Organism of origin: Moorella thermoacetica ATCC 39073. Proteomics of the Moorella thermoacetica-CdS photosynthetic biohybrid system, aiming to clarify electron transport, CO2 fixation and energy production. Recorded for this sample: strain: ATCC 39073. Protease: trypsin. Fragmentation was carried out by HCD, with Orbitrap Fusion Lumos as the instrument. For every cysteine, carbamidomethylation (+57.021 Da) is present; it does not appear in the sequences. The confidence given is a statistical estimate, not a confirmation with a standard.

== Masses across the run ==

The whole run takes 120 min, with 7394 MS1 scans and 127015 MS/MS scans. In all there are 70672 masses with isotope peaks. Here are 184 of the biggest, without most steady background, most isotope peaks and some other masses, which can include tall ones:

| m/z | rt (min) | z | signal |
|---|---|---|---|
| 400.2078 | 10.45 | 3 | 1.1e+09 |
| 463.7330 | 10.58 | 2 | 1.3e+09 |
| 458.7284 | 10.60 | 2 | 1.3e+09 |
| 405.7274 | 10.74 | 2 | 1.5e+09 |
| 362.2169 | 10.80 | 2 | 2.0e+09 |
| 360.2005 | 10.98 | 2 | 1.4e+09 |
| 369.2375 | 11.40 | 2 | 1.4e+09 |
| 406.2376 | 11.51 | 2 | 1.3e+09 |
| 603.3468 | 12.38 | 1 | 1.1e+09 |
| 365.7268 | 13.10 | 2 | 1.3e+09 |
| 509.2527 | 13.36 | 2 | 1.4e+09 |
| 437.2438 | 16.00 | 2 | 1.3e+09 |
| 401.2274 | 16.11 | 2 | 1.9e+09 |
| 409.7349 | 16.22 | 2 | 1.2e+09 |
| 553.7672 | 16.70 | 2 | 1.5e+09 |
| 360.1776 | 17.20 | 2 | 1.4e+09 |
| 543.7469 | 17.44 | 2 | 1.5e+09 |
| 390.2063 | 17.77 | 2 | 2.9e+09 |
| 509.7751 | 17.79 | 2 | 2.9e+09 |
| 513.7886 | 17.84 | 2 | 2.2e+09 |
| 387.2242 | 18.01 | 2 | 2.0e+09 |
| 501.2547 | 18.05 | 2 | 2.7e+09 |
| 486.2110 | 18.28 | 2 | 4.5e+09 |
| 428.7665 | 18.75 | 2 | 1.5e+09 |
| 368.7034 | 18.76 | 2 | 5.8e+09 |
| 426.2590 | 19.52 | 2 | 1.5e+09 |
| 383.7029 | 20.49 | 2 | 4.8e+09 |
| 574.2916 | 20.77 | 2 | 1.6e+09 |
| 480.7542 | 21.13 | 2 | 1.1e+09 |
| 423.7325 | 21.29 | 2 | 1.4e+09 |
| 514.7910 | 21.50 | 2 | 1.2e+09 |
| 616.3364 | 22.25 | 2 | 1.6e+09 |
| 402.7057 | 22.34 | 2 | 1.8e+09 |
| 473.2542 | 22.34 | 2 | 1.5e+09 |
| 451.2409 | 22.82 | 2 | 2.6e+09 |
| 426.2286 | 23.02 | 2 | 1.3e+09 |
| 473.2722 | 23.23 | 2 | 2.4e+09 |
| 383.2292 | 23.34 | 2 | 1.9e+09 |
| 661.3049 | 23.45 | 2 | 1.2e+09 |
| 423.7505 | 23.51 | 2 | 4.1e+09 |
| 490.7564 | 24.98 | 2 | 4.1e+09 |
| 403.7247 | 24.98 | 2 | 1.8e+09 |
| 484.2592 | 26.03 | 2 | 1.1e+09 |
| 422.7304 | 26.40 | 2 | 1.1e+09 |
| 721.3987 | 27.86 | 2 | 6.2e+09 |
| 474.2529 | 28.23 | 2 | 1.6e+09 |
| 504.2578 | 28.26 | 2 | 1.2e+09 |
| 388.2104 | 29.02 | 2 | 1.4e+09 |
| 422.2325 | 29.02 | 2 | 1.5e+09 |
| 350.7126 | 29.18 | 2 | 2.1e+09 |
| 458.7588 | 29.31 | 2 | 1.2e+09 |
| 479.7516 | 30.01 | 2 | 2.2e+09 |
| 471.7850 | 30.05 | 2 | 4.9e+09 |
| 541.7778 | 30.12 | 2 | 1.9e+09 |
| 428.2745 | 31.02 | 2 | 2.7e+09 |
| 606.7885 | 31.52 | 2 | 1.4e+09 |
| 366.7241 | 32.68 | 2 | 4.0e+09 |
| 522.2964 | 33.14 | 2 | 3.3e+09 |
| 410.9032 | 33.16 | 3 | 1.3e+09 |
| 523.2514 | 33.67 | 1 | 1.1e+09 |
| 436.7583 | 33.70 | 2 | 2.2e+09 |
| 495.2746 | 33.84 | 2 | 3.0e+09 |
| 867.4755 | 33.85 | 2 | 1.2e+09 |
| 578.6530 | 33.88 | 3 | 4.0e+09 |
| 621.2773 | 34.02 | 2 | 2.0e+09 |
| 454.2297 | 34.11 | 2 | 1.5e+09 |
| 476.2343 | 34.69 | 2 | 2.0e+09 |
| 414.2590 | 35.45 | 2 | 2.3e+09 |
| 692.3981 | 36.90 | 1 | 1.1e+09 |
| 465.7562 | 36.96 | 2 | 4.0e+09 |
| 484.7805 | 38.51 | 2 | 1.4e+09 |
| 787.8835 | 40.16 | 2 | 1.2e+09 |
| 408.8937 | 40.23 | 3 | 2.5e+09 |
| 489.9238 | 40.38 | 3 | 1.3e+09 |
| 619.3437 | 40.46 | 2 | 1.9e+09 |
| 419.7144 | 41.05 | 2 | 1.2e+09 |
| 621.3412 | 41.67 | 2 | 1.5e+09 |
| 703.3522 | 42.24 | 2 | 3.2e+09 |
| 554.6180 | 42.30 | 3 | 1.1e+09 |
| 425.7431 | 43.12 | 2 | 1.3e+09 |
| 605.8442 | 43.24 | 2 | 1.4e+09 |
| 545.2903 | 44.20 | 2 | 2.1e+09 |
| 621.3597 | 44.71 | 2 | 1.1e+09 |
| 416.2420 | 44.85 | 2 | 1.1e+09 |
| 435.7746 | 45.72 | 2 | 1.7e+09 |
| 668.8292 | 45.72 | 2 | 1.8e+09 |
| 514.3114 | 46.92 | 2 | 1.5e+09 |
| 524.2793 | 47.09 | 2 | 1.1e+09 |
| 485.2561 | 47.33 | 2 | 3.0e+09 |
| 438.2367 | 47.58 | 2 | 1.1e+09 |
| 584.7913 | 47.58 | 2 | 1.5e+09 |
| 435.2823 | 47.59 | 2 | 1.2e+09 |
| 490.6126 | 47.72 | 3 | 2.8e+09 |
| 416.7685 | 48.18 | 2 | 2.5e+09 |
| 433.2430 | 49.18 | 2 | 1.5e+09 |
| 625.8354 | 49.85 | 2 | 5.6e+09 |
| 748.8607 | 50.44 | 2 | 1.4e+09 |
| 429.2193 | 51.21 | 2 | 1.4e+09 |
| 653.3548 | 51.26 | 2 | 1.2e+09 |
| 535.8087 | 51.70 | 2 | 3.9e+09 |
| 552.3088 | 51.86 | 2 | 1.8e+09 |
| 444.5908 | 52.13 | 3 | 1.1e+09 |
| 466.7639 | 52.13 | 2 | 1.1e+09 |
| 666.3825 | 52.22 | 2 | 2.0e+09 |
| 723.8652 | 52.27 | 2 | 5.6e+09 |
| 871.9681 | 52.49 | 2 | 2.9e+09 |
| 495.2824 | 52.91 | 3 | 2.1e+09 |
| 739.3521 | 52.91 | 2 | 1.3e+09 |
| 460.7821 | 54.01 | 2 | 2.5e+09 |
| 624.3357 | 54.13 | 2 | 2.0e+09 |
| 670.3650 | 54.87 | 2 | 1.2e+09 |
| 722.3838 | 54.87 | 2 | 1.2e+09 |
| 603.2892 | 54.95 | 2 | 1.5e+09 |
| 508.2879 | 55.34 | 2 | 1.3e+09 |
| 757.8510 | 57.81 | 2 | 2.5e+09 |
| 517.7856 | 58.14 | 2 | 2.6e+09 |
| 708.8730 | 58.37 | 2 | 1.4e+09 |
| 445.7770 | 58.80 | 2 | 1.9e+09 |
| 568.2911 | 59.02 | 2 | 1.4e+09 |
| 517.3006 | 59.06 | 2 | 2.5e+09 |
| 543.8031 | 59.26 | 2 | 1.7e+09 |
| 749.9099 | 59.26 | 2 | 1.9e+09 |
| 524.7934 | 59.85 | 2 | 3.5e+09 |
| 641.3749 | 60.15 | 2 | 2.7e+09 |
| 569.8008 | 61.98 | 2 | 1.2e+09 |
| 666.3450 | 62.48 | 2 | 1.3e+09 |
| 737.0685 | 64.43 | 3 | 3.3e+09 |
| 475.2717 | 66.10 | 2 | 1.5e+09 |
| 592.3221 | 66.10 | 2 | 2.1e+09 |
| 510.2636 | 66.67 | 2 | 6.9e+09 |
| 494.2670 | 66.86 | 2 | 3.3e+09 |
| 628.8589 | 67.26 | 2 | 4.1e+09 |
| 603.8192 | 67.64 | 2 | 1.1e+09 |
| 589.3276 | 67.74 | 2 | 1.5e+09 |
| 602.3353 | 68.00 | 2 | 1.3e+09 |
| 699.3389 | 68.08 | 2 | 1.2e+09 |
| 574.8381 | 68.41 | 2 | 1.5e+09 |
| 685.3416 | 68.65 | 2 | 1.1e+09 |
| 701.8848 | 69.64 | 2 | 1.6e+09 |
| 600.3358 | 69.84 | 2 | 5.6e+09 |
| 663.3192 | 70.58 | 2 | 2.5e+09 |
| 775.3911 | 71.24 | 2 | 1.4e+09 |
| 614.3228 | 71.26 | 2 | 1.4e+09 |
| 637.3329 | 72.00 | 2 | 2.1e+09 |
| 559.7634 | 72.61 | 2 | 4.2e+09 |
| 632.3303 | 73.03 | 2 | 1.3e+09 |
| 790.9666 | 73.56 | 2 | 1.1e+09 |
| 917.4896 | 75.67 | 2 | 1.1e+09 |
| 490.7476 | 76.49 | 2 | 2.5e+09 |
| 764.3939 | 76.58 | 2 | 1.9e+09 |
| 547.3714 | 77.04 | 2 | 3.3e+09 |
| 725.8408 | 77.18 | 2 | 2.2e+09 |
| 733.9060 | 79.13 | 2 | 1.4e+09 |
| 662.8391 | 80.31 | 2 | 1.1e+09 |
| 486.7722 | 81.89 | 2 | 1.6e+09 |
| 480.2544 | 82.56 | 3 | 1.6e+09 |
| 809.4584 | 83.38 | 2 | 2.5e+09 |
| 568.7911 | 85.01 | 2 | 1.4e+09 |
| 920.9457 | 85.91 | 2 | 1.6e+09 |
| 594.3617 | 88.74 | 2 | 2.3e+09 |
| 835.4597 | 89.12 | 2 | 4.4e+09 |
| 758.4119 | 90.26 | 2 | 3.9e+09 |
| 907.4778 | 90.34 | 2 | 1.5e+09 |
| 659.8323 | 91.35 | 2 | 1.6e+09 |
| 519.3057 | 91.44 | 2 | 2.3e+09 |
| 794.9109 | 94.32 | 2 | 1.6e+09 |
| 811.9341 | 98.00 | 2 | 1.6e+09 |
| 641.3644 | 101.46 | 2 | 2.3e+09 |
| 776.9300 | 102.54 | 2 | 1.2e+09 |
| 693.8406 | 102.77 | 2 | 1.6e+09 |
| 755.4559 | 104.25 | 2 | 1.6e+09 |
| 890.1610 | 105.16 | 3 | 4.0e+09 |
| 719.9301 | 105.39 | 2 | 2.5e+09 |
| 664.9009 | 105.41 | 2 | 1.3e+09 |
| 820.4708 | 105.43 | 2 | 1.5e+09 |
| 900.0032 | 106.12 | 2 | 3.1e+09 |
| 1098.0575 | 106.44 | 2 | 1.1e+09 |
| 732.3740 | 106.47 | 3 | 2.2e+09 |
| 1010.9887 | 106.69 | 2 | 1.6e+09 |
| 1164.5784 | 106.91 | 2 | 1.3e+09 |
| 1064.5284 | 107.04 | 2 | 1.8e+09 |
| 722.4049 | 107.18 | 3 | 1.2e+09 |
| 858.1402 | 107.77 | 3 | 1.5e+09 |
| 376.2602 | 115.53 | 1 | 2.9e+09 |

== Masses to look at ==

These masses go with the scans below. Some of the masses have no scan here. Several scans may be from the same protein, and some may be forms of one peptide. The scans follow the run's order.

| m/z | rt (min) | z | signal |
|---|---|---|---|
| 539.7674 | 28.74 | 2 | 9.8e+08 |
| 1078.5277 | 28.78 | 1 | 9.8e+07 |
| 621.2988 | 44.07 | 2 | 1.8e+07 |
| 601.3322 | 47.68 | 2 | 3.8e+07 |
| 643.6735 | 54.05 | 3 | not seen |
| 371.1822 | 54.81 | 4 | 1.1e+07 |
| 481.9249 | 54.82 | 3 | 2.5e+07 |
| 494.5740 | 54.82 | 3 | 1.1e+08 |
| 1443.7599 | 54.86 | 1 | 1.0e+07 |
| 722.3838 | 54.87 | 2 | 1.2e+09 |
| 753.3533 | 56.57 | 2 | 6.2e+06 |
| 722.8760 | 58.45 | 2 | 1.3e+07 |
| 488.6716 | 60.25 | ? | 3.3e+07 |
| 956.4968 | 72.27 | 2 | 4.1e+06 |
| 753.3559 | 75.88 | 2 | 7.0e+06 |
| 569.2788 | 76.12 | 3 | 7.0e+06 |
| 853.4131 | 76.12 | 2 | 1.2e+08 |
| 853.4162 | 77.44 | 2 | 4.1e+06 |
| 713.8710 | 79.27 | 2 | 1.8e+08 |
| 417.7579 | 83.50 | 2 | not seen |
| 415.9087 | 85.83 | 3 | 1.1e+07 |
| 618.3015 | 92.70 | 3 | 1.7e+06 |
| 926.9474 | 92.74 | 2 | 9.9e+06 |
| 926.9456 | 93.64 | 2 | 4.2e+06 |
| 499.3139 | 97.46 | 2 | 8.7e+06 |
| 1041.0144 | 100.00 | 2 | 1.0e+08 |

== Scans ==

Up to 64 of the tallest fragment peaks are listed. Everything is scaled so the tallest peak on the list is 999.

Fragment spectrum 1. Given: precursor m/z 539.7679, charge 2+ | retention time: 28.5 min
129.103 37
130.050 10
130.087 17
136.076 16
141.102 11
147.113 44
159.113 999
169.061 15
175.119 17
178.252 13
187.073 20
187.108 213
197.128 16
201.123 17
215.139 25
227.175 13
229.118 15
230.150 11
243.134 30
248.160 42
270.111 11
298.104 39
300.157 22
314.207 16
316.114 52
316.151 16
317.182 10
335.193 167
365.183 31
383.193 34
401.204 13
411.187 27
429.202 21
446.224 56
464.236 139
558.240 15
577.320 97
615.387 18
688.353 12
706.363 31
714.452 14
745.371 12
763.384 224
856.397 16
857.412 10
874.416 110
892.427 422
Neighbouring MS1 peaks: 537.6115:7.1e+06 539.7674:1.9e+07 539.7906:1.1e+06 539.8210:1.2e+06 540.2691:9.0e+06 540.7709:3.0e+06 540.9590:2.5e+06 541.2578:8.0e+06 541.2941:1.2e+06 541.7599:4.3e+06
Possible sequences:
1) SVEGEIESTK	99%
Protein: Corrinoid/iron-sulfur protein large subunit (acsC, Q07340)
Explained peaks: 129.103 [y1-H2O] | 130.087 [y1-NH3] | 147.113 [y1] | 159.113 [a2] | 169.061 [internal EG-H2O] | 187.073 [internal EG] | 187.108 [b2] | 201.123 [internal VE-CO] | 215.139 [internal EI-CO] | 229.118 [internal VE] | 230.150 [y2-H2O] | 243.134 [internal EI] | 248.160 [y2] | 298.104 [internal EGE-H2O] | 300.157 [internal GEI] | 316.114 [internal EGE] | 316.151 [b3] | 317.182 [y3-H2O] | 335.193 [y3] | 429.202 [internal EGEI] | 446.224 [y4-H2O] | 464.236 [y4] | 577.320 [y5] | 688.353 [y6-H2O] | 706.363 [y6] | 745.371 [y7-H2O] | 763.384 [y7] | 874.416 [y8-H2O] | 892.427 [y8]

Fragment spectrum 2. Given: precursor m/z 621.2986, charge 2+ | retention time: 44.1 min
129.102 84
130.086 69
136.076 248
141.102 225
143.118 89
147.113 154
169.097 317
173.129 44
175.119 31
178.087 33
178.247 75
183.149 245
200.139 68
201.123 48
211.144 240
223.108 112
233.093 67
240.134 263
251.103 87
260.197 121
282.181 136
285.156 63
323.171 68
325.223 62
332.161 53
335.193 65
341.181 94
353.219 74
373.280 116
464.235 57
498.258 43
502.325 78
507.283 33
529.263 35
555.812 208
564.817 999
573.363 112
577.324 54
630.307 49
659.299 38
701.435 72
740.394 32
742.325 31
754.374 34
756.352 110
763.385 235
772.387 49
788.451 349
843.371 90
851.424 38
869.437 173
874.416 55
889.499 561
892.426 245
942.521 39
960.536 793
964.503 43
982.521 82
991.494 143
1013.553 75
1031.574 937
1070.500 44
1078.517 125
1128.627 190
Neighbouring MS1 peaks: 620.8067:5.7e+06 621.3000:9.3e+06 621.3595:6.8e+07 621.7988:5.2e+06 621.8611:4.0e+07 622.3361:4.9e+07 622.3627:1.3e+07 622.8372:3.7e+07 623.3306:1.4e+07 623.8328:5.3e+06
Relative to scan 1, the neutral mass is about 163.06 Da heavier. Recurring here: scan 1's y1, y3, y4, y5, y7 and y8.
Possible sequences:
1) YSVEGEIESTK	99%
Protein: Corrinoid/iron-sulfur protein large subunit (acsC, Q07340)
Explained peaks: 129.102 [y1-H2O] | 130.086 [y1-NH3] | 136.076 [Y immonium] | 147.113 [y1] | 223.108 [a2] | 233.093 [b2-H2O] | 251.103 [b2] | 332.161 [b3-H2O] | 335.193 [y3] | 464.235 [y4] | 577.324 [y5] | 763.385 [y7] | 874.416 [y8-H2O] | 892.426 [y8] | 991.494 [y9] | 1078.517 [y10]

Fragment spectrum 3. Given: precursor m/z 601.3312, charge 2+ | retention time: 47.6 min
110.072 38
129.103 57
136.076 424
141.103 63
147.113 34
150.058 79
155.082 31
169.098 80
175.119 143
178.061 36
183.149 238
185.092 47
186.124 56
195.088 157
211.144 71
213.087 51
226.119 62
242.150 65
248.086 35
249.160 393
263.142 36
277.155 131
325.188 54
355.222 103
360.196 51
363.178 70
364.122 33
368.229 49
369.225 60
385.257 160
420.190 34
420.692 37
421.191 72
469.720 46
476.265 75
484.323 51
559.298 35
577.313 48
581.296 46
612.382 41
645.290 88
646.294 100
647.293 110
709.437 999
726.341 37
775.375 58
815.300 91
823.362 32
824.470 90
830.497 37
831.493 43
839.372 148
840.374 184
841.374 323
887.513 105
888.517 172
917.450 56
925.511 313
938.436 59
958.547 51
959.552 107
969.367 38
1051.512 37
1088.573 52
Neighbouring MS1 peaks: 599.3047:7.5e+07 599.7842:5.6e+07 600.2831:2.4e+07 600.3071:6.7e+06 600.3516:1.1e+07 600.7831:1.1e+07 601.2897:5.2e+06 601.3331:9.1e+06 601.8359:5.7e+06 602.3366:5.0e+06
Possible sequences:
1) LYTDPQVPIR	99%
Protein: Corrinoid/iron-sulfur protein large subunit (acsC, Q07340)
Explained peaks: 136.076 [Y immonium] | 175.119 [y1] | 183.149 [internal PI-CO] | 185.092 [internal DP-CO] | 211.144 [internal PI] | 213.087 [internal DP] | 226.119 [internal PQ] | 249.160 [a2] | 277.155 [b2] | 325.188 [internal PQV] | 355.222 [y6^2] | 360.196 [b3-H2O] | 368.229 [y3-NH3] | 385.257 [y3] | 484.323 [y4] | 612.382 [y5] | 709.437 [y6] | 824.470 [y7] | 925.511 [y8] | 1088.573 [y9]

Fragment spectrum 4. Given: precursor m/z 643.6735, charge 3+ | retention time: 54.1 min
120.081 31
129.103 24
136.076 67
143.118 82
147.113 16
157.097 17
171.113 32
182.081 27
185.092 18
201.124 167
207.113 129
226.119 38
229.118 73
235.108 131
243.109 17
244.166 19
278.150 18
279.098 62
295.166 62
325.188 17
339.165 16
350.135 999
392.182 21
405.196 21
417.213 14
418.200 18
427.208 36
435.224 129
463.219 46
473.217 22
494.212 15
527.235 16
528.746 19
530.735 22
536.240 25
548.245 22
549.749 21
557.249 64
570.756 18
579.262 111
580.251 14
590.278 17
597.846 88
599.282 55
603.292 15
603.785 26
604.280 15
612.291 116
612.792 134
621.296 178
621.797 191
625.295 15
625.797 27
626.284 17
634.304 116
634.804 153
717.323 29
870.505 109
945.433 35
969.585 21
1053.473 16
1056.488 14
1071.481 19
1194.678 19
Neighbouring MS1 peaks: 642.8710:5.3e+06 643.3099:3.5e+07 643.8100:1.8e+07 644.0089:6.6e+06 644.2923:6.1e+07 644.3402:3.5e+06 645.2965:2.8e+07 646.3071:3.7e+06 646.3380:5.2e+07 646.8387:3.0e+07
Possible sequences:
1) QNLYTDPQVPIRVEEK	90%
Protein: Corrinoid/iron-sulfur protein large subunit (acsC, Q07340)
Explained peaks: 129.103 [y1-H2O] | 136.076 [Y immonium] | 147.113 [y1] | 243.109 [b2] | 339.165 [b3-NH3] | 405.196 [y3] | 597.846 [y10^2] | 717.323 [b6-H2O] | 870.505 [y7] | 1194.678 [y10]

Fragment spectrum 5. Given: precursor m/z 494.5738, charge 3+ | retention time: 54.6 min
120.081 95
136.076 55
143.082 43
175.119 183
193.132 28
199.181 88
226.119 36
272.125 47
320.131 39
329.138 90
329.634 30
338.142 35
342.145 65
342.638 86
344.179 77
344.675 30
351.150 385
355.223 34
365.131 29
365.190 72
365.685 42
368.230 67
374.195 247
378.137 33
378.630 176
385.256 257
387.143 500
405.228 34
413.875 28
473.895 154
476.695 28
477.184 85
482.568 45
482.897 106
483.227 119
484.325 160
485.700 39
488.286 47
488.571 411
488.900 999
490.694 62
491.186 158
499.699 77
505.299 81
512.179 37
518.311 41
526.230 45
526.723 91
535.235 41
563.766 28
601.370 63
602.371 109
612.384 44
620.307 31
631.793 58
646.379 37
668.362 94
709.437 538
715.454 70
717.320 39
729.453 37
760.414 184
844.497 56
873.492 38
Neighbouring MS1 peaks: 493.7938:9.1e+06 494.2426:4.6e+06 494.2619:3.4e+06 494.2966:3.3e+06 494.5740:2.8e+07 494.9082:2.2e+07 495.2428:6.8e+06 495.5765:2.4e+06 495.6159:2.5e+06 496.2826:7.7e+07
Relative to scan 3, this peptide measures about 280.05 Da heavier. The peaks in common include scan 3's y1, y3, y4, y5, y6 and y6^2.
Possible sequences:
1) QNLYTDPQVPIR, carrying a calcium ion in place of two protons (+37.947 Da) at an undetermined site	90%
Protein: Corrinoid/iron-sulfur protein large subunit (acsC, Q07340)
Explained peaks: 136.076 [Y immonium] | 175.119 [y1] | 193.132 [y3^2] | 355.223 [y6^2] | 368.230 [y3-NH3] | 385.256 [y3] | 413.875 [y10^3] | 484.325 [y4] | 488.571 [precursor-H2O^3] | 488.900 [precursor-NH3^3] | 563.766 [y9^2] | 612.384 [y5] | 620.307 [b5] | 709.437 [y6]

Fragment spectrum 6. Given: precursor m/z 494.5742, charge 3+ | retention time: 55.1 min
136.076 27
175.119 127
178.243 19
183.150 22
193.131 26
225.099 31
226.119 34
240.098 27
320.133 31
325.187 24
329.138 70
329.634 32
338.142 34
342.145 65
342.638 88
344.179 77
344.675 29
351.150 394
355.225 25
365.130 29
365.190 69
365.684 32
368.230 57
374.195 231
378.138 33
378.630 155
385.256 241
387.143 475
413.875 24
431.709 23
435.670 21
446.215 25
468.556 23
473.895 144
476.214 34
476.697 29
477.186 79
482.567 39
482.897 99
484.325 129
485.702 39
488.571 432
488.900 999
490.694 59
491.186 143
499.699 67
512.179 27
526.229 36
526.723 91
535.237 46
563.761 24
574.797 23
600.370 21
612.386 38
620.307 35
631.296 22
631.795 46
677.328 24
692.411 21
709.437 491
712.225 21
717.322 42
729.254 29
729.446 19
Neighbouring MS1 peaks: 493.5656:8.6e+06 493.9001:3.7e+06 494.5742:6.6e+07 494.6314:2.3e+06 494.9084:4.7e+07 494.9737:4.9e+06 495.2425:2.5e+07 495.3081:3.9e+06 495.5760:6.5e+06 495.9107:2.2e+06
Same precursor as scan 5 and at about the same time. Shared peaks include scan 5's y3, y3^2, y4, y5, y6, y6^2, y9^2 and y10^3.
Possible sequences:
1) QNLYTDPQVPIR with a calcium ion in place of two protons (+37.947 Da); the site is not settled	90%
Protein: Corrinoid/iron-sulfur protein large subunit (acsC, Q07340)
Explained peaks: 136.076 [Y immonium] | 175.119 [y1] | 193.131 [y3^2] | 225.099 [b2-H2O] | 226.119 [internal PQ] | 325.187 [internal PQV] | 355.225 [y6^2] | 368.230 [y3-NH3] | 385.256 [y3] | 413.875 [y10^3] | 431.709 [y7^2] | 484.325 [y4] | 488.571 [precursor-H2O^3] | 488.900 [precursor-NH3^3] | 563.761 [y9^2] | 612.386 [y5] | 620.307 [b5] | 677.328 [y11^2] | 692.411 [y6-NH3] | 709.437 [y6]

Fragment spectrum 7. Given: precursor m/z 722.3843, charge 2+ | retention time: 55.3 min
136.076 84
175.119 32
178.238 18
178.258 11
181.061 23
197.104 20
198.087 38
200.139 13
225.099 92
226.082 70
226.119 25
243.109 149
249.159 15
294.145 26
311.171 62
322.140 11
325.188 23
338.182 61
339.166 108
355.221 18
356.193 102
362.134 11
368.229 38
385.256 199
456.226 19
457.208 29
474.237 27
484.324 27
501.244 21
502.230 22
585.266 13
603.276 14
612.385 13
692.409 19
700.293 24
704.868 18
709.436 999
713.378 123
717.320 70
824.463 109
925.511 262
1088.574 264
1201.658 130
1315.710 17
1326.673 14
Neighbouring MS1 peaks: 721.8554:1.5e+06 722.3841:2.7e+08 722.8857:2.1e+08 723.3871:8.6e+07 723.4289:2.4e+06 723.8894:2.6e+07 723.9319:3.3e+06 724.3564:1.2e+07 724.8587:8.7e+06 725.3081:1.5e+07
Against scan 5, the neutral mass is about 37.95 Da lighter. Recurring here: that scan's y1, y3, y4, y5, y6 and y6^2.
Possible sequences:
1) QNLYTDPQVPIR	99%
Protein: Corrinoid/iron-sulfur protein large subunit (acsC, Q07340)
Explained peaks: 136.076 [Y immonium] | 175.119 [y1] | 225.099 [b2-H2O] | 226.082 [b2-NH3] | 226.119 [internal PQ] | 243.109 [b2] | 325.188 [internal PQV] | 338.182 [b3-H2O] | 339.166 [b3-NH3] | 355.221 [y6^2] | 356.193 [b3] | 368.229 [y3-NH3] | 385.256 [y3] | 484.324 [y4] | 501.244 [b4-H2O] | 502.230 [b4-NH3] | 603.276 [b5-NH3] | 612.385 [y5] | 692.409 [y6-NH3] | 709.436 [y6] | 713.378 [precursor-H2O^2] | 717.320 [b6-H2O] | 824.463 [y7] | 925.511 [y8] | 1088.574 [y9] | 1201.658 [y10] | 1315.710 [y11]

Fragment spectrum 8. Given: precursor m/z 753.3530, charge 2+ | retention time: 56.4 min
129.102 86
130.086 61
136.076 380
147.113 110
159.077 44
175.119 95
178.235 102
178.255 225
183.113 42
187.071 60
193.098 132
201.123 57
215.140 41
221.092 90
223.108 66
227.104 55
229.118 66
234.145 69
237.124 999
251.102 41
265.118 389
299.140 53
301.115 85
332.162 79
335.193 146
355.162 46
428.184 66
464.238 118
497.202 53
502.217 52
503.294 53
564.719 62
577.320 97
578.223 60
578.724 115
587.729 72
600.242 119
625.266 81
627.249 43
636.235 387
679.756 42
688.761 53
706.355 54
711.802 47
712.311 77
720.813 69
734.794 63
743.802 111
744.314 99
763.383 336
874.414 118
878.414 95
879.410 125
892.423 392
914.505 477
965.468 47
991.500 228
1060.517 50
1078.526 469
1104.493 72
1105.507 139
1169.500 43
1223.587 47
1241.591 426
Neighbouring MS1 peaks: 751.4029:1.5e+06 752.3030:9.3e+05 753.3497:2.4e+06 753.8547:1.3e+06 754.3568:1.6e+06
Compared with scan 2, this peptide measures about 264.11 Da heavier. Shared peaks include that scan's y1, y3, y4, y5, y7, y8, y9 and y10.
Possible sequences:
1) TYYSVEGEIESTK	99%
Protein: Corrinoid/iron-sulfur protein large subunit (acsC, Q07340)
Explained peaks: 129.102 [y1-H2O] | 130.086 [y1-NH3] | 136.076 [Y immonium] | 147.113 [y1] | 159.077 [internal EG-CO] | 187.071 [internal EG] | 201.123 [internal VE-CO] | 223.108 [internal YS-CO] | 229.118 [internal VE] | 237.124 [a2] | 251.102 [internal YS] | 265.118 [b2] | 335.193 [y3] | 428.184 [b3] | 464.238 [y4] | 497.202 [b4-H2O] | 577.320 [y5] | 763.383 [y7] | 874.414 [y8-H2O] | 892.423 [y8] | 991.500 [y9] | 1060.517 [y10-H2O] | 1078.526 [y10] | 1223.587 [y11-H2O] | 1241.591 [y11]

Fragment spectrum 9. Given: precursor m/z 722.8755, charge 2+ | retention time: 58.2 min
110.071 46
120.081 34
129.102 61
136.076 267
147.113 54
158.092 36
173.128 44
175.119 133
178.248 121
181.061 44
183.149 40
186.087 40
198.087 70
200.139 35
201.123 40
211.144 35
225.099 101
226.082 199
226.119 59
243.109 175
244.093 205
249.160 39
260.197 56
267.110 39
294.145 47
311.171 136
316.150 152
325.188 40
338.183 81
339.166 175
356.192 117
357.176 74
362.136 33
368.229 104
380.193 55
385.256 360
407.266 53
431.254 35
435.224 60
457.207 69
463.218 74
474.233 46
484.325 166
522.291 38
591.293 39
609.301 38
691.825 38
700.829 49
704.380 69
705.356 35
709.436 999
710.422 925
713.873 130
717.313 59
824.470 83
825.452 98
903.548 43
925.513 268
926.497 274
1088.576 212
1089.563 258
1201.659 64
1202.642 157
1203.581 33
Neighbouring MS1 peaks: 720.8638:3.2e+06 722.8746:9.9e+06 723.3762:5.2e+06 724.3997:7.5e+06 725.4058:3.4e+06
Compared with scan 7, the neutral mass is about 0.98 Da heavier. The peaks in common include that scan's b2, b3, y1, y3 and y4. Moved by the same mass: that scan's y6 to 710.422, y7 to 825.452, y8 to 926.497, y9 to 1089.563, y10 to 1202.642.
Possible sequences:
1) QNLYTDPQ[+0.9840]VPIR	90%
Protein: Corrinoid/iron-sulfur protein large subunit (acsC, Q07340)
Explained peaks: 136.076 [Y immonium] | 158.092 [y1-NH3] | 175.119 [y1] | 183.149 [internal PI-CO] | 211.144 [internal PI] | 225.099 [b2-H2O] | 226.082 [b2-NH3] | 243.109 [b2] | 338.183 [b3-H2O] | 339.166 [b3-NH3] | 356.192 [b3] | 368.229 [y3-NH3] | 385.256 [y3] | 484.325 [y4] | 710.422 [y6] | 713.873 [precursor-H2O^2] | 717.313 [b6-H2O] | 825.452 [y7] | 926.497 [y8] | 1089.563 [y9] | 1202.642 [y10]

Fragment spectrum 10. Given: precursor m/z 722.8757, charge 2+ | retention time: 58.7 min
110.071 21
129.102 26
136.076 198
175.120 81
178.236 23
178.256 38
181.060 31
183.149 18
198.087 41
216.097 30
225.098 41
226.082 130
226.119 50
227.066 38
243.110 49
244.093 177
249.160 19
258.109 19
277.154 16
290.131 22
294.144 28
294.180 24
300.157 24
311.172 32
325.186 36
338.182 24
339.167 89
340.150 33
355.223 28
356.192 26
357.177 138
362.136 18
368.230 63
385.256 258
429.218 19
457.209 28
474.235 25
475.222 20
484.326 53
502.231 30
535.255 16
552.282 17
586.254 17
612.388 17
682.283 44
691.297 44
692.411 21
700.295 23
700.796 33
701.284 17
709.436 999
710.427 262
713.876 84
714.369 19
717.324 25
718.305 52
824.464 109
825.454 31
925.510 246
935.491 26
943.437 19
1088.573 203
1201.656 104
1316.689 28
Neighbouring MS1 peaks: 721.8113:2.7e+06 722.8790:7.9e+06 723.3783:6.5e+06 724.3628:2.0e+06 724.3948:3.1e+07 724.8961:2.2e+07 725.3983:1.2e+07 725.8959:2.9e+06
The same precursor as scan 9 and at about the same time. A modification may sit on another residue here, which would move the fragments between the two sites. Recurring here: scan 9's y1, y3 and y4.
Possible sequences:
1) QN[+0.9840]LYTDPQVPIR	80%
2) Q[+0.9840]NLYTDPQVPIR	15%
Protein: Corrinoid/iron-sulfur protein large subunit (acsC, Q07340)
Explained peaks, taking the likeliest candidate: 136.076 [Y immonium] | 175.120 [y1] | 216.097 [a2] | 226.082 [b2-H2O] | 226.119 [internal PQ] | 227.066 [b2-NH3] | 244.093 [b2] | 249.160 [internal LY-CO] | 277.154 [internal LY] | 325.186 [internal PQV] | 339.167 [b3-H2O] | 340.150 [b3-NH3] | 355.223 [y6^2] | 357.177 [b3] | 368.230 [y3-NH3] | 385.256 [y3] | 484.326 [y4] | 502.231 [b4-H2O] | 612.388 [y5] | 692.411 [y6-NH3] | 709.436 [y6] | 713.876 [precursor-H2O^2] | 714.369 [precursor-NH3^2] | 718.305 [b6-H2O] | 824.464 [y7] | 925.510 [y8] | 1088.573 [y9] | 1201.656 [y10] | 1316.689 [y11]

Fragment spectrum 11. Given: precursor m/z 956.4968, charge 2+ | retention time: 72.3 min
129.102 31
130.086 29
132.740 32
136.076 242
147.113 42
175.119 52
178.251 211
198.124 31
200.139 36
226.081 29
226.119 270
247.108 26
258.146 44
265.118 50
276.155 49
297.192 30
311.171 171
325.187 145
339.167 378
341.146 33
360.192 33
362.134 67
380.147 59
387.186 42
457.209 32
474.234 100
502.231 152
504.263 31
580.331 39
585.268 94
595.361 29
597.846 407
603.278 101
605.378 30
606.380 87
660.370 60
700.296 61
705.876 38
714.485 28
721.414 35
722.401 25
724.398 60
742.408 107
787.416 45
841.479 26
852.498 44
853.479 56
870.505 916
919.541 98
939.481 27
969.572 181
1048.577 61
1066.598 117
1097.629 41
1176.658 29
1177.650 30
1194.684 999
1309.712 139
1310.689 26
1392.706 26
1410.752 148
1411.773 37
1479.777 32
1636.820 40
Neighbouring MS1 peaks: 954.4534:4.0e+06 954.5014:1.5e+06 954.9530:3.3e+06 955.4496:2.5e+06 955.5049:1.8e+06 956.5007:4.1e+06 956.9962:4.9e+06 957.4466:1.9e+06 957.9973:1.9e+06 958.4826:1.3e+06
Relative to scan 4, this peptide measures about 17.02 Da lighter. Recurring here: that scan's y1, y7, y10 and y10^2.
Possible sequences:
1) [-17.0265]-QNLYTDPQVPIRVEEK	99%
Protein: Corrinoid/iron-sulfur protein large subunit (acsC, Q07340)
Explained peaks: 129.102 [y1-H2O] | 130.086 [y1-NH3] | 136.076 [Y immonium] | 147.113 [y1] | 198.124 [internal PQ-CO] | 226.081 [b2] | 226.119 [internal PQ] | 247.108 [internal YT-H2O] | 258.146 [y2-H2O] | 265.118 [internal YT] | 276.155 [y2] | 311.171 [a3] | 325.187 [internal PQV] | 339.167 [b3] | 341.146 [internal DPQ] | 362.134 [internal YTD-H2O] | 380.147 [internal YTD] | 387.186 [y3-H2O] | 474.234 [a4] | 502.231 [b4] | 504.263 [y4] | 585.268 [b5-H2O] | 597.846 [y10^2] | 603.278 [b5] | 660.370 [y5] | 700.296 [b6-H2O] | 705.876 [y12^2] | 724.398 [internal PIRVEE] | 787.416 [y13^2] | 852.498 [y7-H2O] | 853.479 [y7-NH3] | 870.505 [y7] | 969.572 [y8] | 1097.629 [y9] | 1177.650 [y10-NH3] | 1194.684 [y10] | 1309.712 [y11] | 1410.752 [y12] | 1636.820 [b14]

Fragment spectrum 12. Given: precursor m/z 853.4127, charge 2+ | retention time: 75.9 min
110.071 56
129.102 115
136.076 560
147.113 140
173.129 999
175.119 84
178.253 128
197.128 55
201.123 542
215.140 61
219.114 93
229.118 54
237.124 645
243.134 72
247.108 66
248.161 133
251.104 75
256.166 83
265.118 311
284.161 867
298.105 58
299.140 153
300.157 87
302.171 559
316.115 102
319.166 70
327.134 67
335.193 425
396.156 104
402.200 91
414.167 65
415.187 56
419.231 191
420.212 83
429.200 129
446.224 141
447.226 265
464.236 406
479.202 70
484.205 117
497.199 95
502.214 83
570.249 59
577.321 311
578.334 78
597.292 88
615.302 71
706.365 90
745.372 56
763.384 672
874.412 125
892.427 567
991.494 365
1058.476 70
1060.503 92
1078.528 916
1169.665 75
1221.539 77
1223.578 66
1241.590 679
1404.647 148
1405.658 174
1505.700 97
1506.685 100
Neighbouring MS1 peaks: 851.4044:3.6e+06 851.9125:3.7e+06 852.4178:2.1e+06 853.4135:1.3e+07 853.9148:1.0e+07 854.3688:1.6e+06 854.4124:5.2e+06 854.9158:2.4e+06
Compared with scan 8, this peptide measures about 200.12 Da heavier. Recurring here: scan 8's y3, y4, y5, y7, y8, y9, y10 and y11.
Possible sequences:
1) SLTYYSVEGEIESTK	99%
Protein: Corrinoid/iron-sulfur protein large subunit (acsC, Q07340)
Explained peaks: 129.102 [y1-H2O] | 136.076 [Y immonium] | 147.113 [y1] | 173.129 [a2] | 197.128 [internal LT-H2O] | 201.123 [b2] | 215.140 [internal LT] | 229.118 [internal VE] | 237.124 [internal TY-CO] | 243.134 [internal EI] | 247.108 [internal TY-H2O] | 248.161 [y2] | 251.104 [internal YS] | 265.118 [internal TY] | 284.161 [b3-H2O] | 298.105 [internal EGE-H2O] | 299.140 [internal YY-CO] | 300.157 [internal GEI] | 302.171 [b3] | 316.115 [internal EGE] | 327.134 [internal YY] | 335.193 [y3] | 396.156 [internal YYS-H2O] | 414.167 [internal YYS] | 429.200 [internal EGEI] | 446.224 [y4-H2O] | 447.226 [b4-H2O] | 464.236 [y4] | 577.321 [y5] | 706.365 [y6] | 745.372 [y7-H2O] | 763.384 [y7] | 874.412 [y8-H2O] | 892.427 [y8] | 991.494 [y9] | 1078.528 [y10] | 1223.578 [y11-H2O] | 1241.590 [y11] | 1404.647 [y12] | 1405.658 [y12+i] | 1505.700 [y13]

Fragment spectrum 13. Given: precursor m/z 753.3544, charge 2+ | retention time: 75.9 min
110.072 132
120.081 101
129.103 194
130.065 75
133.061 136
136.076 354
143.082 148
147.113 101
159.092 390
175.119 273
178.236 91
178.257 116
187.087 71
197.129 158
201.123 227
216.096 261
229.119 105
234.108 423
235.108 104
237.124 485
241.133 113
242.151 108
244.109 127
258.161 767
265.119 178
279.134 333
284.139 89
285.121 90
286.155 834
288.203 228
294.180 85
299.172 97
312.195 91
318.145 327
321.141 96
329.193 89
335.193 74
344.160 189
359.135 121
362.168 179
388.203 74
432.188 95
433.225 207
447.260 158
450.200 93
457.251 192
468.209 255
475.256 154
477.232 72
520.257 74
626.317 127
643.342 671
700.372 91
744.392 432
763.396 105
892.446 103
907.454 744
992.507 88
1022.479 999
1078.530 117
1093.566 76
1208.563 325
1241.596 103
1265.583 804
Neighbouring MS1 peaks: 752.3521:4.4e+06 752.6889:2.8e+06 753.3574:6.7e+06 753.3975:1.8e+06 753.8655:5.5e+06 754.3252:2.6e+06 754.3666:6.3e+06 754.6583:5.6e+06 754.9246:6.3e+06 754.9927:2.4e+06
The same precursor as scan 8, but 20 min later. The peaks in common include that scan's b2, y1, y3, y10 and y11.
Possible sequences:
1) TYYSVEGEIESTK	65%
2) other	35%
Protein: Corrinoid/iron-sulfur protein large subunit (acsC, Q07340), if the peptide is right
Explained peaks: 129.103 [y1-H2O] | 136.076 [Y immonium] | 147.113 [y1] | 237.124 [a2] | 265.119 [b2] | 335.193 [y3] | 1078.530 [y10] | 1241.596 [y11]

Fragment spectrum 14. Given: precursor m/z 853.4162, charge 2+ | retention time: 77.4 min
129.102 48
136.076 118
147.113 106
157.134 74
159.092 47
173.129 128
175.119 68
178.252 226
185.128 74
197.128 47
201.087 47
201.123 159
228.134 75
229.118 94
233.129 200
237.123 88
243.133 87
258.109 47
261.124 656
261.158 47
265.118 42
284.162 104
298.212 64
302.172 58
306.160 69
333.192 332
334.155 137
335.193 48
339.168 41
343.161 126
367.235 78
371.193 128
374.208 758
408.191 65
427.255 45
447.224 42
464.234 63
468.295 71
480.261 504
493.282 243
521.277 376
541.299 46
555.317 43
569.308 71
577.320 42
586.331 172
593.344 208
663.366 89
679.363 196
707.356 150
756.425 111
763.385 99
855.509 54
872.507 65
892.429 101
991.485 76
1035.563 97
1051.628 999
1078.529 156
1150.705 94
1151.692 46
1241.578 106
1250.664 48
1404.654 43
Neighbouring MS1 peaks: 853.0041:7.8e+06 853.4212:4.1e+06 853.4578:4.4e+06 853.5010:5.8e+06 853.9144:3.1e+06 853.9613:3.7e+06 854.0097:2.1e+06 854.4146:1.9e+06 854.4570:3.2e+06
Same precursor as scan 12, but 2 min later. Recurring here: that scan's y1, y3, y4, y5, y7, y8, y10 and y12.
Possible sequences:
1) SLTYYSVEGEIESTK	99%
Protein: Corrinoid/iron-sulfur protein large subunit (acsC, Q07340)
Explained peaks: 129.102 [y1-H2O] | 136.076 [Y immonium] | 147.113 [y1] | 173.129 [a2] | 201.123 [b2] | 284.162 [b3-H2O] | 302.172 [b3] | 335.193 [y3] | 447.224 [b4-H2O] | 464.234 [y4] | 577.320 [y5] | 763.385 [y7] | 892.429 [y8] | 1078.529 [y10] | 1404.654 [y12]

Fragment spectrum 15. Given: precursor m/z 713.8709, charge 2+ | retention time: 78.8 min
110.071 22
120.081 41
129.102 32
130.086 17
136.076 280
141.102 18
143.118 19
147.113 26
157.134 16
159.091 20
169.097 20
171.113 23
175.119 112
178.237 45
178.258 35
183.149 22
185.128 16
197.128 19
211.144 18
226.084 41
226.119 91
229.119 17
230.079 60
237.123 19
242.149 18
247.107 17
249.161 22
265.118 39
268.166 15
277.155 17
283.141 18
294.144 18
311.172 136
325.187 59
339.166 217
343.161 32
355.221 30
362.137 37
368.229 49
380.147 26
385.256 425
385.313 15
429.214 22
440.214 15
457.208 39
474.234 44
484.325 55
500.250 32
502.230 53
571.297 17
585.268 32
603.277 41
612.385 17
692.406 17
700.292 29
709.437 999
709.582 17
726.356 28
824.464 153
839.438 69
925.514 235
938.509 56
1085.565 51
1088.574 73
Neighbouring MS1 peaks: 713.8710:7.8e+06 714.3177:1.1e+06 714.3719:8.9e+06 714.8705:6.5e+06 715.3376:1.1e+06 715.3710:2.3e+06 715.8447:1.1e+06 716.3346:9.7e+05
Compared with scan 7, this peptide measures about 17.03 Da lighter. Recurring here: that scan's y3, y4, y5, y6, y6^2, y7, y8 and y9. Moved by the same mass: scan 7's b2 to 226.084, b3 to 339.166.
Possible sequences:
1) [-17.0265]-QNLYTDPQVPIR	99%
Protein: Corrinoid/iron-sulfur protein large subunit (acsC, Q07340)
Explained peaks: 136.076 [Y immonium] | 175.119 [y1] | 183.149 [internal PI-CO] | 197.128 [internal VP] | 211.144 [internal PI] | 226.084 [b2] | 226.119 [internal PQ] | 237.123 [internal YT-CO] | 247.107 [internal YT-H2O] | 249.161 [internal LY-CO] | 265.118 [internal YT] | 277.155 [internal LY] | 311.172 [a3] | 325.187 [internal PQV] | 339.166 [b3] | 355.221 [y6^2] | 362.137 [internal YTD-H2O] | 368.229 [y3-NH3] | 380.147 [internal YTD] | 385.256 [y3] | 440.214 [internal DPQV] | 474.234 [a4] | 484.325 [y4] | 502.230 [b4] | 585.268 [b5-H2O] | 603.277 [b5] | 612.385 [y5] | 692.406 [y6-NH3] | 700.292 [b6-H2O] | 709.437 [y6] | 824.464 [y7] | 925.514 [y8] | 1088.574 [y9]
Looks chimeric with: DNIFVLVDEAHR/2 at m/z 714.37, with 230.079 [b2] | 343.161 [b3] | 726.356 [y6] | 839.438 [y7] | 938.509 [y8]

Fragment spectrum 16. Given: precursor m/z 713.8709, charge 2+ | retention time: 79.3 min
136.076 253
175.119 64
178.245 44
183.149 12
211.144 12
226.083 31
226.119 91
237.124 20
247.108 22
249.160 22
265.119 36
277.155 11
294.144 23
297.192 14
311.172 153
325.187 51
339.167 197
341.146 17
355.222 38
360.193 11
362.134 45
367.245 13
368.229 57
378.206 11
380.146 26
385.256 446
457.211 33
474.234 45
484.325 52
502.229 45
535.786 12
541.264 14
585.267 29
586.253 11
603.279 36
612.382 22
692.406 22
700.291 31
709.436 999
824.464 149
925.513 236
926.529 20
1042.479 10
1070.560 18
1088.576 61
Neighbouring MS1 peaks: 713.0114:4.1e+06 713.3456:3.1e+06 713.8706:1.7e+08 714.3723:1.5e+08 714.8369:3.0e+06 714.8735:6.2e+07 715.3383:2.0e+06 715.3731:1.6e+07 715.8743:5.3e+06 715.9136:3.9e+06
Same precursor as scan 15 and at about the same time. The peaks in common include that scan's y3, y4, y5, y6, y6^2, y7, y8 and y9.
Possible sequences:
1) [-17.0265]-QNLYTDPQVPIR	99%
Protein: Corrinoid/iron-sulfur protein large subunit (acsC, Q07340)
Explained peaks: 136.076 [Y immonium] | 175.119 [y1] | 183.149 [internal PI-CO] | 211.144 [internal PI] | 226.083 [b2] | 226.119 [internal PQ] | 237.124 [internal YT-CO] | 247.108 [internal YT-H2O] | 249.160 [internal LY-CO] | 265.119 [internal YT] | 277.155 [internal LY] | 311.172 [a3] | 325.187 [internal PQV] | 339.167 [b3] | 341.146 [internal DPQ] | 355.222 [y6^2] | 360.193 [internal LYT-H2O] | 362.134 [internal YTD-H2O] | 367.245 [y3-H2O] | 368.229 [y3-NH3] | 378.206 [internal LYT] | 380.146 [internal YTD] | 385.256 [y3] | 474.234 [a4] | 484.325 [y4] | 502.229 [b4] | 535.786 [y9-H2O^2] | 585.267 [b5-H2O] | 586.253 [b5-NH3] | 603.279 [b5] | 612.382 [y5] | 692.406 [y6-NH3] | 700.291 [b6-H2O] | 709.436 [y6] | 824.464 [y7] | 925.513 [y8] | 1042.479 [b9] | 1070.560 [y9-H2O] | 1088.576 [y9]

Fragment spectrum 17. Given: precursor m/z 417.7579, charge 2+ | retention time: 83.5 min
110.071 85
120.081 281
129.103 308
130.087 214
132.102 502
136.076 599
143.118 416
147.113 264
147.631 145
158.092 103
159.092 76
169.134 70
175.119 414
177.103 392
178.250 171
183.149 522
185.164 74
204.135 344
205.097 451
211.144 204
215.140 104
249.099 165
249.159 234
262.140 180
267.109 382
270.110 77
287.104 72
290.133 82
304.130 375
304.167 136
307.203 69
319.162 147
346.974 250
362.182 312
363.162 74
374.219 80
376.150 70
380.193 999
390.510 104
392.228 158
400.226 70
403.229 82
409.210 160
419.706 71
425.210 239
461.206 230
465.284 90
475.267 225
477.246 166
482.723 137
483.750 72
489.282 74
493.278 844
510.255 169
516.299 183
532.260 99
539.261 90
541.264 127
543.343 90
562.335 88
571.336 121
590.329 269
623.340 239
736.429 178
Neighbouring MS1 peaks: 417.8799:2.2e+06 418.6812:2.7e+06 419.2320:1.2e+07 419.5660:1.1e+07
Possible sequences:
1) EHLLPLL	95%
Protein: Corrinoid/iron-sulfur protein large subunit (acsC, Q07340)
Explained peaks: 110.071 [H immonium] | 132.102 [y1] | 249.099 [b2-H2O] | 267.109 [b2] | 362.182 [b3-H2O] | 380.193 [b3] | 465.284 [a4] | 475.267 [b4-H2O] | 493.278 [b4] | 562.335 [a5] | 590.329 [b5]

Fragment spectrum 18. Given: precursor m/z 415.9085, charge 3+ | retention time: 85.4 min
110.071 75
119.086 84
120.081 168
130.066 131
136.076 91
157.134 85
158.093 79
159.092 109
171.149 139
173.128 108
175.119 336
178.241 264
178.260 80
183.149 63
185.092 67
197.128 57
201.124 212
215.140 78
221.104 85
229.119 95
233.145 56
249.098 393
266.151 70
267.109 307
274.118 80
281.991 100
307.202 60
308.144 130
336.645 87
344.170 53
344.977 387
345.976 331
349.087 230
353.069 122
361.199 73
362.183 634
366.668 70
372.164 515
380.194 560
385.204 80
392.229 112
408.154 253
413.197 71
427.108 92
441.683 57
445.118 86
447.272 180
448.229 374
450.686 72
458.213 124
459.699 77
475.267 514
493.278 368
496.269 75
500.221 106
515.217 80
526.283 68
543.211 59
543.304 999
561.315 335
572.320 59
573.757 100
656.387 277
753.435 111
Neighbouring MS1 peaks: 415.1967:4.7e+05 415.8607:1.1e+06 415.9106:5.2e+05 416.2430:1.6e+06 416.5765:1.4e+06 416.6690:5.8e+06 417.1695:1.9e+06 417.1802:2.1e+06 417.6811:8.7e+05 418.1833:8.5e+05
Possible sequences: unassigned

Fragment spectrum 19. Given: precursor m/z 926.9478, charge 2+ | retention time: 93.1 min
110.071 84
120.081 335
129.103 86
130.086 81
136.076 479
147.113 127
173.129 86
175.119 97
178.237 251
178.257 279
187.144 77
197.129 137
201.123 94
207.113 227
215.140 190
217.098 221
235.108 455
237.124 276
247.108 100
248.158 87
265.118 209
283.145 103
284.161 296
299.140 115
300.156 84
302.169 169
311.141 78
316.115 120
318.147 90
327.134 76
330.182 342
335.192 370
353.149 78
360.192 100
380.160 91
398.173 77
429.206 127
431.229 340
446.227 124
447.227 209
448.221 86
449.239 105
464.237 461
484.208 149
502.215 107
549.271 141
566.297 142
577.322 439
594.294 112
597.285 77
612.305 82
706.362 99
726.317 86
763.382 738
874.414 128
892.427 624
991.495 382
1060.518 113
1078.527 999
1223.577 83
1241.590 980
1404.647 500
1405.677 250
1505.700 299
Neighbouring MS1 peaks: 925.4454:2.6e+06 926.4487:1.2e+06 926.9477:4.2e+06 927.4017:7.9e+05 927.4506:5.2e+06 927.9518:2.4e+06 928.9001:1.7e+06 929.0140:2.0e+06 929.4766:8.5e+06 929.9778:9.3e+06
Relative to scan 14, the neutral mass is about 147.06 Da heavier. Shared peaks include that scan's y1, y3, y4, y5, y7, y8, y10 and y12. Moved by the same mass: that scan's b3 to 449.239 (b4 here).
Possible sequences:
1) FSLTYYSVEGEIESTK	99%
Protein: Corrinoid/iron-sulfur protein large subunit (acsC, Q07340)
Explained peaks: 120.081 [F immonium] | 129.103 [y1-H2O] | 130.086 [y1-NH3] | 136.076 [Y immonium] | 147.113 [y1] | 173.129 [internal SL-CO] | 187.144 [internal LT-CO] | 197.129 [internal LT-H2O] | 201.123 [internal SL] | 207.113 [a2] | 215.140 [internal LT] | 217.098 [b2-H2O] | 235.108 [b2] | 237.124 [internal TY-CO] | 247.108 [internal TY-H2O] | 248.158 [y2] | 265.118 [internal TY] | 284.161 [internal SLT-H2O] | 299.140 [internal YY-CO] | 300.156 [internal GEI] | 302.169 [internal SLT] | 316.115 [internal EGE] | 327.134 [internal YY] | 330.182 [b3-H2O] | 335.192 [y3] | 431.229 [b4-H2O] | 446.227 [y4-H2O] | 449.239 [b4] | 464.237 [y4] | 577.322 [y5] | 594.294 [b5-H2O] | 612.305 [b5] | 706.362 [y6] | 763.382 [y7] | 874.414 [y8-H2O] | 892.427 [y8] | 991.495 [y9] | 1060.518 [y10-H2O] | 1078.527 [y10] | 1223.577 [y11-H2O] | 1241.590 [y11] | 1404.647 [y12] | 1505.700 [y13]

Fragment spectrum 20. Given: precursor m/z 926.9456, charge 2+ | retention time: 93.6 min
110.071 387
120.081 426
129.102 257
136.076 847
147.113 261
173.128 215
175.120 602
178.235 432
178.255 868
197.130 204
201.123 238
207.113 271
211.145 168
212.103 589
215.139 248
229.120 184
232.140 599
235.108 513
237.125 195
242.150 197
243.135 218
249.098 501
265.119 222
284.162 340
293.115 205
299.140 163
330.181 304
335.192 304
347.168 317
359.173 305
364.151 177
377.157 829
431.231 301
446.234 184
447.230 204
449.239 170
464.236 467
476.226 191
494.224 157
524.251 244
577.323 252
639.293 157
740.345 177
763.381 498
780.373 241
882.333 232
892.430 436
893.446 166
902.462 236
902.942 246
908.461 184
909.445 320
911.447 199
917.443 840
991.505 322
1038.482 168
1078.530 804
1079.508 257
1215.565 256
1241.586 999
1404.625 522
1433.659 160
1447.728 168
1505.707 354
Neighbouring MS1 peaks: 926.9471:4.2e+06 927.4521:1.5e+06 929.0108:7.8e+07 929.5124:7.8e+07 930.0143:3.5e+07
The same precursor as scan 19. Recurring here: that scan's y4, y5, y7, y8, y9, y10, y11 and y13.
Possible sequences:
1) FSLTYYSVEGEIESTK	99%
Protein: Corrinoid/iron-sulfur protein large subunit (acsC, Q07340)
Explained peaks: 120.081 [F immonium] | 129.102 [y1-H2O] | 136.076 [Y immonium] | 147.113 [y1] | 207.113 [a2] | 235.108 [b2] | 330.181 [b3-H2O] | 335.192 [y3] | 431.231 [b4-H2O] | 449.239 [b4] | 464.236 [y4] | 577.323 [y5] | 763.381 [y7] | 892.430 [y8] | 991.505 [y9] | 1078.530 [y10] | 1241.586 [y11] | 1505.707 [y13]

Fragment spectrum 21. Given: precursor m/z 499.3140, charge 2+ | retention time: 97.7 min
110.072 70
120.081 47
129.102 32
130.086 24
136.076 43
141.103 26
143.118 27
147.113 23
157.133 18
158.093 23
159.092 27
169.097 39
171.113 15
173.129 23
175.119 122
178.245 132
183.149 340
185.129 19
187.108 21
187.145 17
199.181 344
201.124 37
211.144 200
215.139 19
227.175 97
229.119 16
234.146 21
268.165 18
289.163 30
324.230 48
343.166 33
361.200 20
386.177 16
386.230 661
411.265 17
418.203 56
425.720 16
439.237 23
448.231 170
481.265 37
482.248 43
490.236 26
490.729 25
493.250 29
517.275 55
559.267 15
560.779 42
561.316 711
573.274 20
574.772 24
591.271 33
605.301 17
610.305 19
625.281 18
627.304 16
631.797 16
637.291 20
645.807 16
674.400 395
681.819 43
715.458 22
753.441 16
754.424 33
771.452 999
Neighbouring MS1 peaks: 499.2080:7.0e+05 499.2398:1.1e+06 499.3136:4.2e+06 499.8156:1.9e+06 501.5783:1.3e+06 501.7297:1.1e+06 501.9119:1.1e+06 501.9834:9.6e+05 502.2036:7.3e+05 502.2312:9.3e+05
Possible sequences:
1) LLPLLSWR	99%
Protein: Corrinoid/iron-sulfur protein large subunit (acsC, Q07340)
Explained peaks: 158.093 [y1-NH3] | 159.092 [W immonium] | 173.129 [internal LS-CO] | 175.119 [y1] | 183.149 [internal LP-CO] | 199.181 [a2] | 201.124 [internal LS] | 211.144 [internal LP] | 227.175 [b2] | 324.230 [b3] | 361.200 [y2] | 386.230 [y6^2] | 448.231 [y3] | 561.316 [y4] | 674.400 [y5] | 753.441 [y6-H2O] | 754.424 [y6-NH3] | 771.452 [y6]

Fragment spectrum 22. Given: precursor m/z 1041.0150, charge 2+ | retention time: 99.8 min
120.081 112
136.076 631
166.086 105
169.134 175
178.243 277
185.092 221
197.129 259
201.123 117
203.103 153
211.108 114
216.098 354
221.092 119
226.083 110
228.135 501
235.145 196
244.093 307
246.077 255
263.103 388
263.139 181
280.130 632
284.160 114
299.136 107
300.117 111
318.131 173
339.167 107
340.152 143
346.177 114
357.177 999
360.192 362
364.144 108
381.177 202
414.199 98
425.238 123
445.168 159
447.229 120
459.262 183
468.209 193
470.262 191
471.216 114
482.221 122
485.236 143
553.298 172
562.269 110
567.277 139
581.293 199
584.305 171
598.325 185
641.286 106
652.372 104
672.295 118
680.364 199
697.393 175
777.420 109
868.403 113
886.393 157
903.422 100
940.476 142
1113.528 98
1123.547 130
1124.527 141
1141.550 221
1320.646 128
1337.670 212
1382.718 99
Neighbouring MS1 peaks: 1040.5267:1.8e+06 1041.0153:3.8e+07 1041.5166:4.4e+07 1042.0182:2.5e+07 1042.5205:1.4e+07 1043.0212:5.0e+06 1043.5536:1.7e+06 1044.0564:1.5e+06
Possible sequences:
1) LNEIGAVNENSPVYVTTNF	99%
Protein: Corrinoid/iron-sulfur protein large subunit (acsC, Q07340)
Explained peaks: 120.081 [F immonium] | 136.076 [Y immonium] | 166.086 [y1] | 169.134 [internal PV-CO] | 185.092 [internal SP] | 197.129 [internal PV] | 201.123 [internal VT] | 203.103 [internal TT] | 211.108 [b2-NH3] | 216.098 [internal TN] | 226.083 [internal NE-H2O] | 228.135 [b2] | 235.145 [internal VY-CO] | 244.093 [internal NE] | 263.103 [y2-NH3] | 263.139 [internal VY] | 280.130 [y2] | 284.160 [internal SPV] | 299.136 [internal NSP] | 339.167 [b3-H2O] | 340.152 [b3-NH3] | 357.177 [b3] | 360.192 [internal PVY] | 381.177 [y3] | 414.199 [internal NEIG] | 445.168 [internal NENS] | 459.262 [internal PVYV] | 470.262 [b4] | 482.221 [y4] | 581.293 [y5] | 598.325 [b6] | 680.364 [b7-NH3] | 697.393 [b7] | 940.476 [b9] | 1123.547 [b11-H2O] | 1124.527 [b11-NH3] | 1141.550 [b11] | 1320.646 [b13-NH3] | 1337.670 [b13]

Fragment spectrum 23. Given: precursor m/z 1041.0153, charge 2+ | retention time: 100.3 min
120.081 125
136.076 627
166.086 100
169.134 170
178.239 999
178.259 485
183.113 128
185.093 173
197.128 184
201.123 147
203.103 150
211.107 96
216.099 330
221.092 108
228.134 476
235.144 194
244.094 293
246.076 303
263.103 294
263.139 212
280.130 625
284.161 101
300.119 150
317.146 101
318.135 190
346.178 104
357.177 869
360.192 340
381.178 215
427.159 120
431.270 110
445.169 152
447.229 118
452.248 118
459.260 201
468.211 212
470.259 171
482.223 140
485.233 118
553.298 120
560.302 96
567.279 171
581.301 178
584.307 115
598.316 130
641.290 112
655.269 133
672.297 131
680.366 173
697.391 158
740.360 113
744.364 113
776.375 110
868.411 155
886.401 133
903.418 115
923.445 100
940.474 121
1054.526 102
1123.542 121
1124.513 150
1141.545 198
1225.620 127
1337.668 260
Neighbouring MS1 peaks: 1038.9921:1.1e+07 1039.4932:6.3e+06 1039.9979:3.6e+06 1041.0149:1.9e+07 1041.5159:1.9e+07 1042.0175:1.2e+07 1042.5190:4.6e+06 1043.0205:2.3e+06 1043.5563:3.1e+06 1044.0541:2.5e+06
The same precursor as scan 22. Recurring here: that scan's b9, b11, b13, y1, y2, y3, y4 and y5.
Possible sequences:
1) LNEIGAVNENSPVYVTTNF	99%
Protein: Corrinoid/iron-sulfur protein large subunit (acsC, Q07340)
Explained peaks: 120.081 [F immonium] | 136.076 [Y immonium] | 166.086 [y1] | 169.134 [internal PV-CO] | 183.113 [internal VT-H2O] | 185.093 [internal SP] | 197.128 [internal PV] | 201.123 [internal VT] | 203.103 [internal TT] | 211.107 [b2-NH3] | 216.099 [internal TN] | 228.134 [b2] | 235.144 [internal VY-CO] | 244.094 [internal NE] | 263.103 [y2-NH3] | 263.139 [internal VY] | 280.130 [y2] | 284.161 [internal SPV] | 317.146 [internal TTN] | 357.177 [b3] | 360.192 [internal PVY] | 381.178 [y3] | 445.169 [internal NENS] | 452.248 [b4-H2O] | 459.260 [internal PVYV] | 470.259 [b4] | 482.223 [y4] | 581.301 [y5] | 598.316 [b6] | 680.366 [b7-NH3] | 697.391 [b7] | 744.364 [y6] | 923.445 [b9-NH3] | 940.474 [b9] | 1054.526 [b10] | 1123.542 [b11-H2O] | 1124.513 [b11-NH3] | 1141.545 [b11] | 1337.668 [b13]

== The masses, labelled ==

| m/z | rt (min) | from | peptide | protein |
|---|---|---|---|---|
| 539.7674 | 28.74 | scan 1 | SVEGEIESTK | acsC |
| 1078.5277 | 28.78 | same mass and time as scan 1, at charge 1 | SVEGEIESTK | acsC |
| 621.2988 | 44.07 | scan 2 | YSVEGEIESTK | acsC |
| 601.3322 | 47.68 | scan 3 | LYTDPQVPIR | acsC |
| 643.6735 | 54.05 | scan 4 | QNLYTDPQVPIRVEEK | acsC |
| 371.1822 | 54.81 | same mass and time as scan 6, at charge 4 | QNLYTDPQVPIR plus a calcium ion in place of two protons (+37.947 Da), site not determined | acsC |
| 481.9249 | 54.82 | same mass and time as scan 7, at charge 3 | QNLYTDPQVPIR | acsC |
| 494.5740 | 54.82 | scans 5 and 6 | QNLYTDPQVPIR plus a calcium ion in place of two protons (+37.947 Da), site not determined | acsC |
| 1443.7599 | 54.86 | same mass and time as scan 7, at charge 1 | QNLYTDPQVPIR | acsC |
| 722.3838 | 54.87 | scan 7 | QNLYTDPQVPIR | acsC |
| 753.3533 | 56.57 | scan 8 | TYYSVEGEIESTK | acsC |
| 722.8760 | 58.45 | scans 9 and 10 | QNLYTDPQ[+0.9840]VPIR | acsC |
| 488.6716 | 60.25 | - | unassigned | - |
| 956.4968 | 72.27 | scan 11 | [-17.0265]-QNLYTDPQVPIRVEEK | acsC |
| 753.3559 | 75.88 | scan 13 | TYYSVEGEIESTK (uncertain) | acsC, if the peptide is right |
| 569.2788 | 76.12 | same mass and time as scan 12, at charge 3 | SLTYYSVEGEIESTK | acsC |
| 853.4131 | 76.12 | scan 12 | SLTYYSVEGEIESTK | acsC |
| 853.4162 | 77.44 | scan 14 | SLTYYSVEGEIESTK | acsC |
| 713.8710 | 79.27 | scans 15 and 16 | [-17.0265]-QNLYTDPQVPIR | acsC |
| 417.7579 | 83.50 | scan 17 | EHLLPLL | acsC |
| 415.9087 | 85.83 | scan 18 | unassigned | - |
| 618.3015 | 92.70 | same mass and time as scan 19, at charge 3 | FSLTYYSVEGEIESTK | acsC |
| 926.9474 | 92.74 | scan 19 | FSLTYYSVEGEIESTK | acsC |
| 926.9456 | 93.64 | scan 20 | FSLTYYSVEGEIESTK | acsC |
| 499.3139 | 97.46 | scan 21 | LLPLLSWR | acsC |
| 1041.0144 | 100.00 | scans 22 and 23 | LNEIGAVNENSPVYVTTNF | acsC |

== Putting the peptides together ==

- Scans 1, 2, 3, 4, 5, 6, 7, 8, 9, 10, 11, 12, 14, 15, 16, 17, 19, 20, 21, 22 and 23: 11 peptides of Corrinoid/iron-sulfur protein large subunit (acsC, Q07340). These scans cover residues 299-358 of its 446 residues. Scan 13 may belong here too.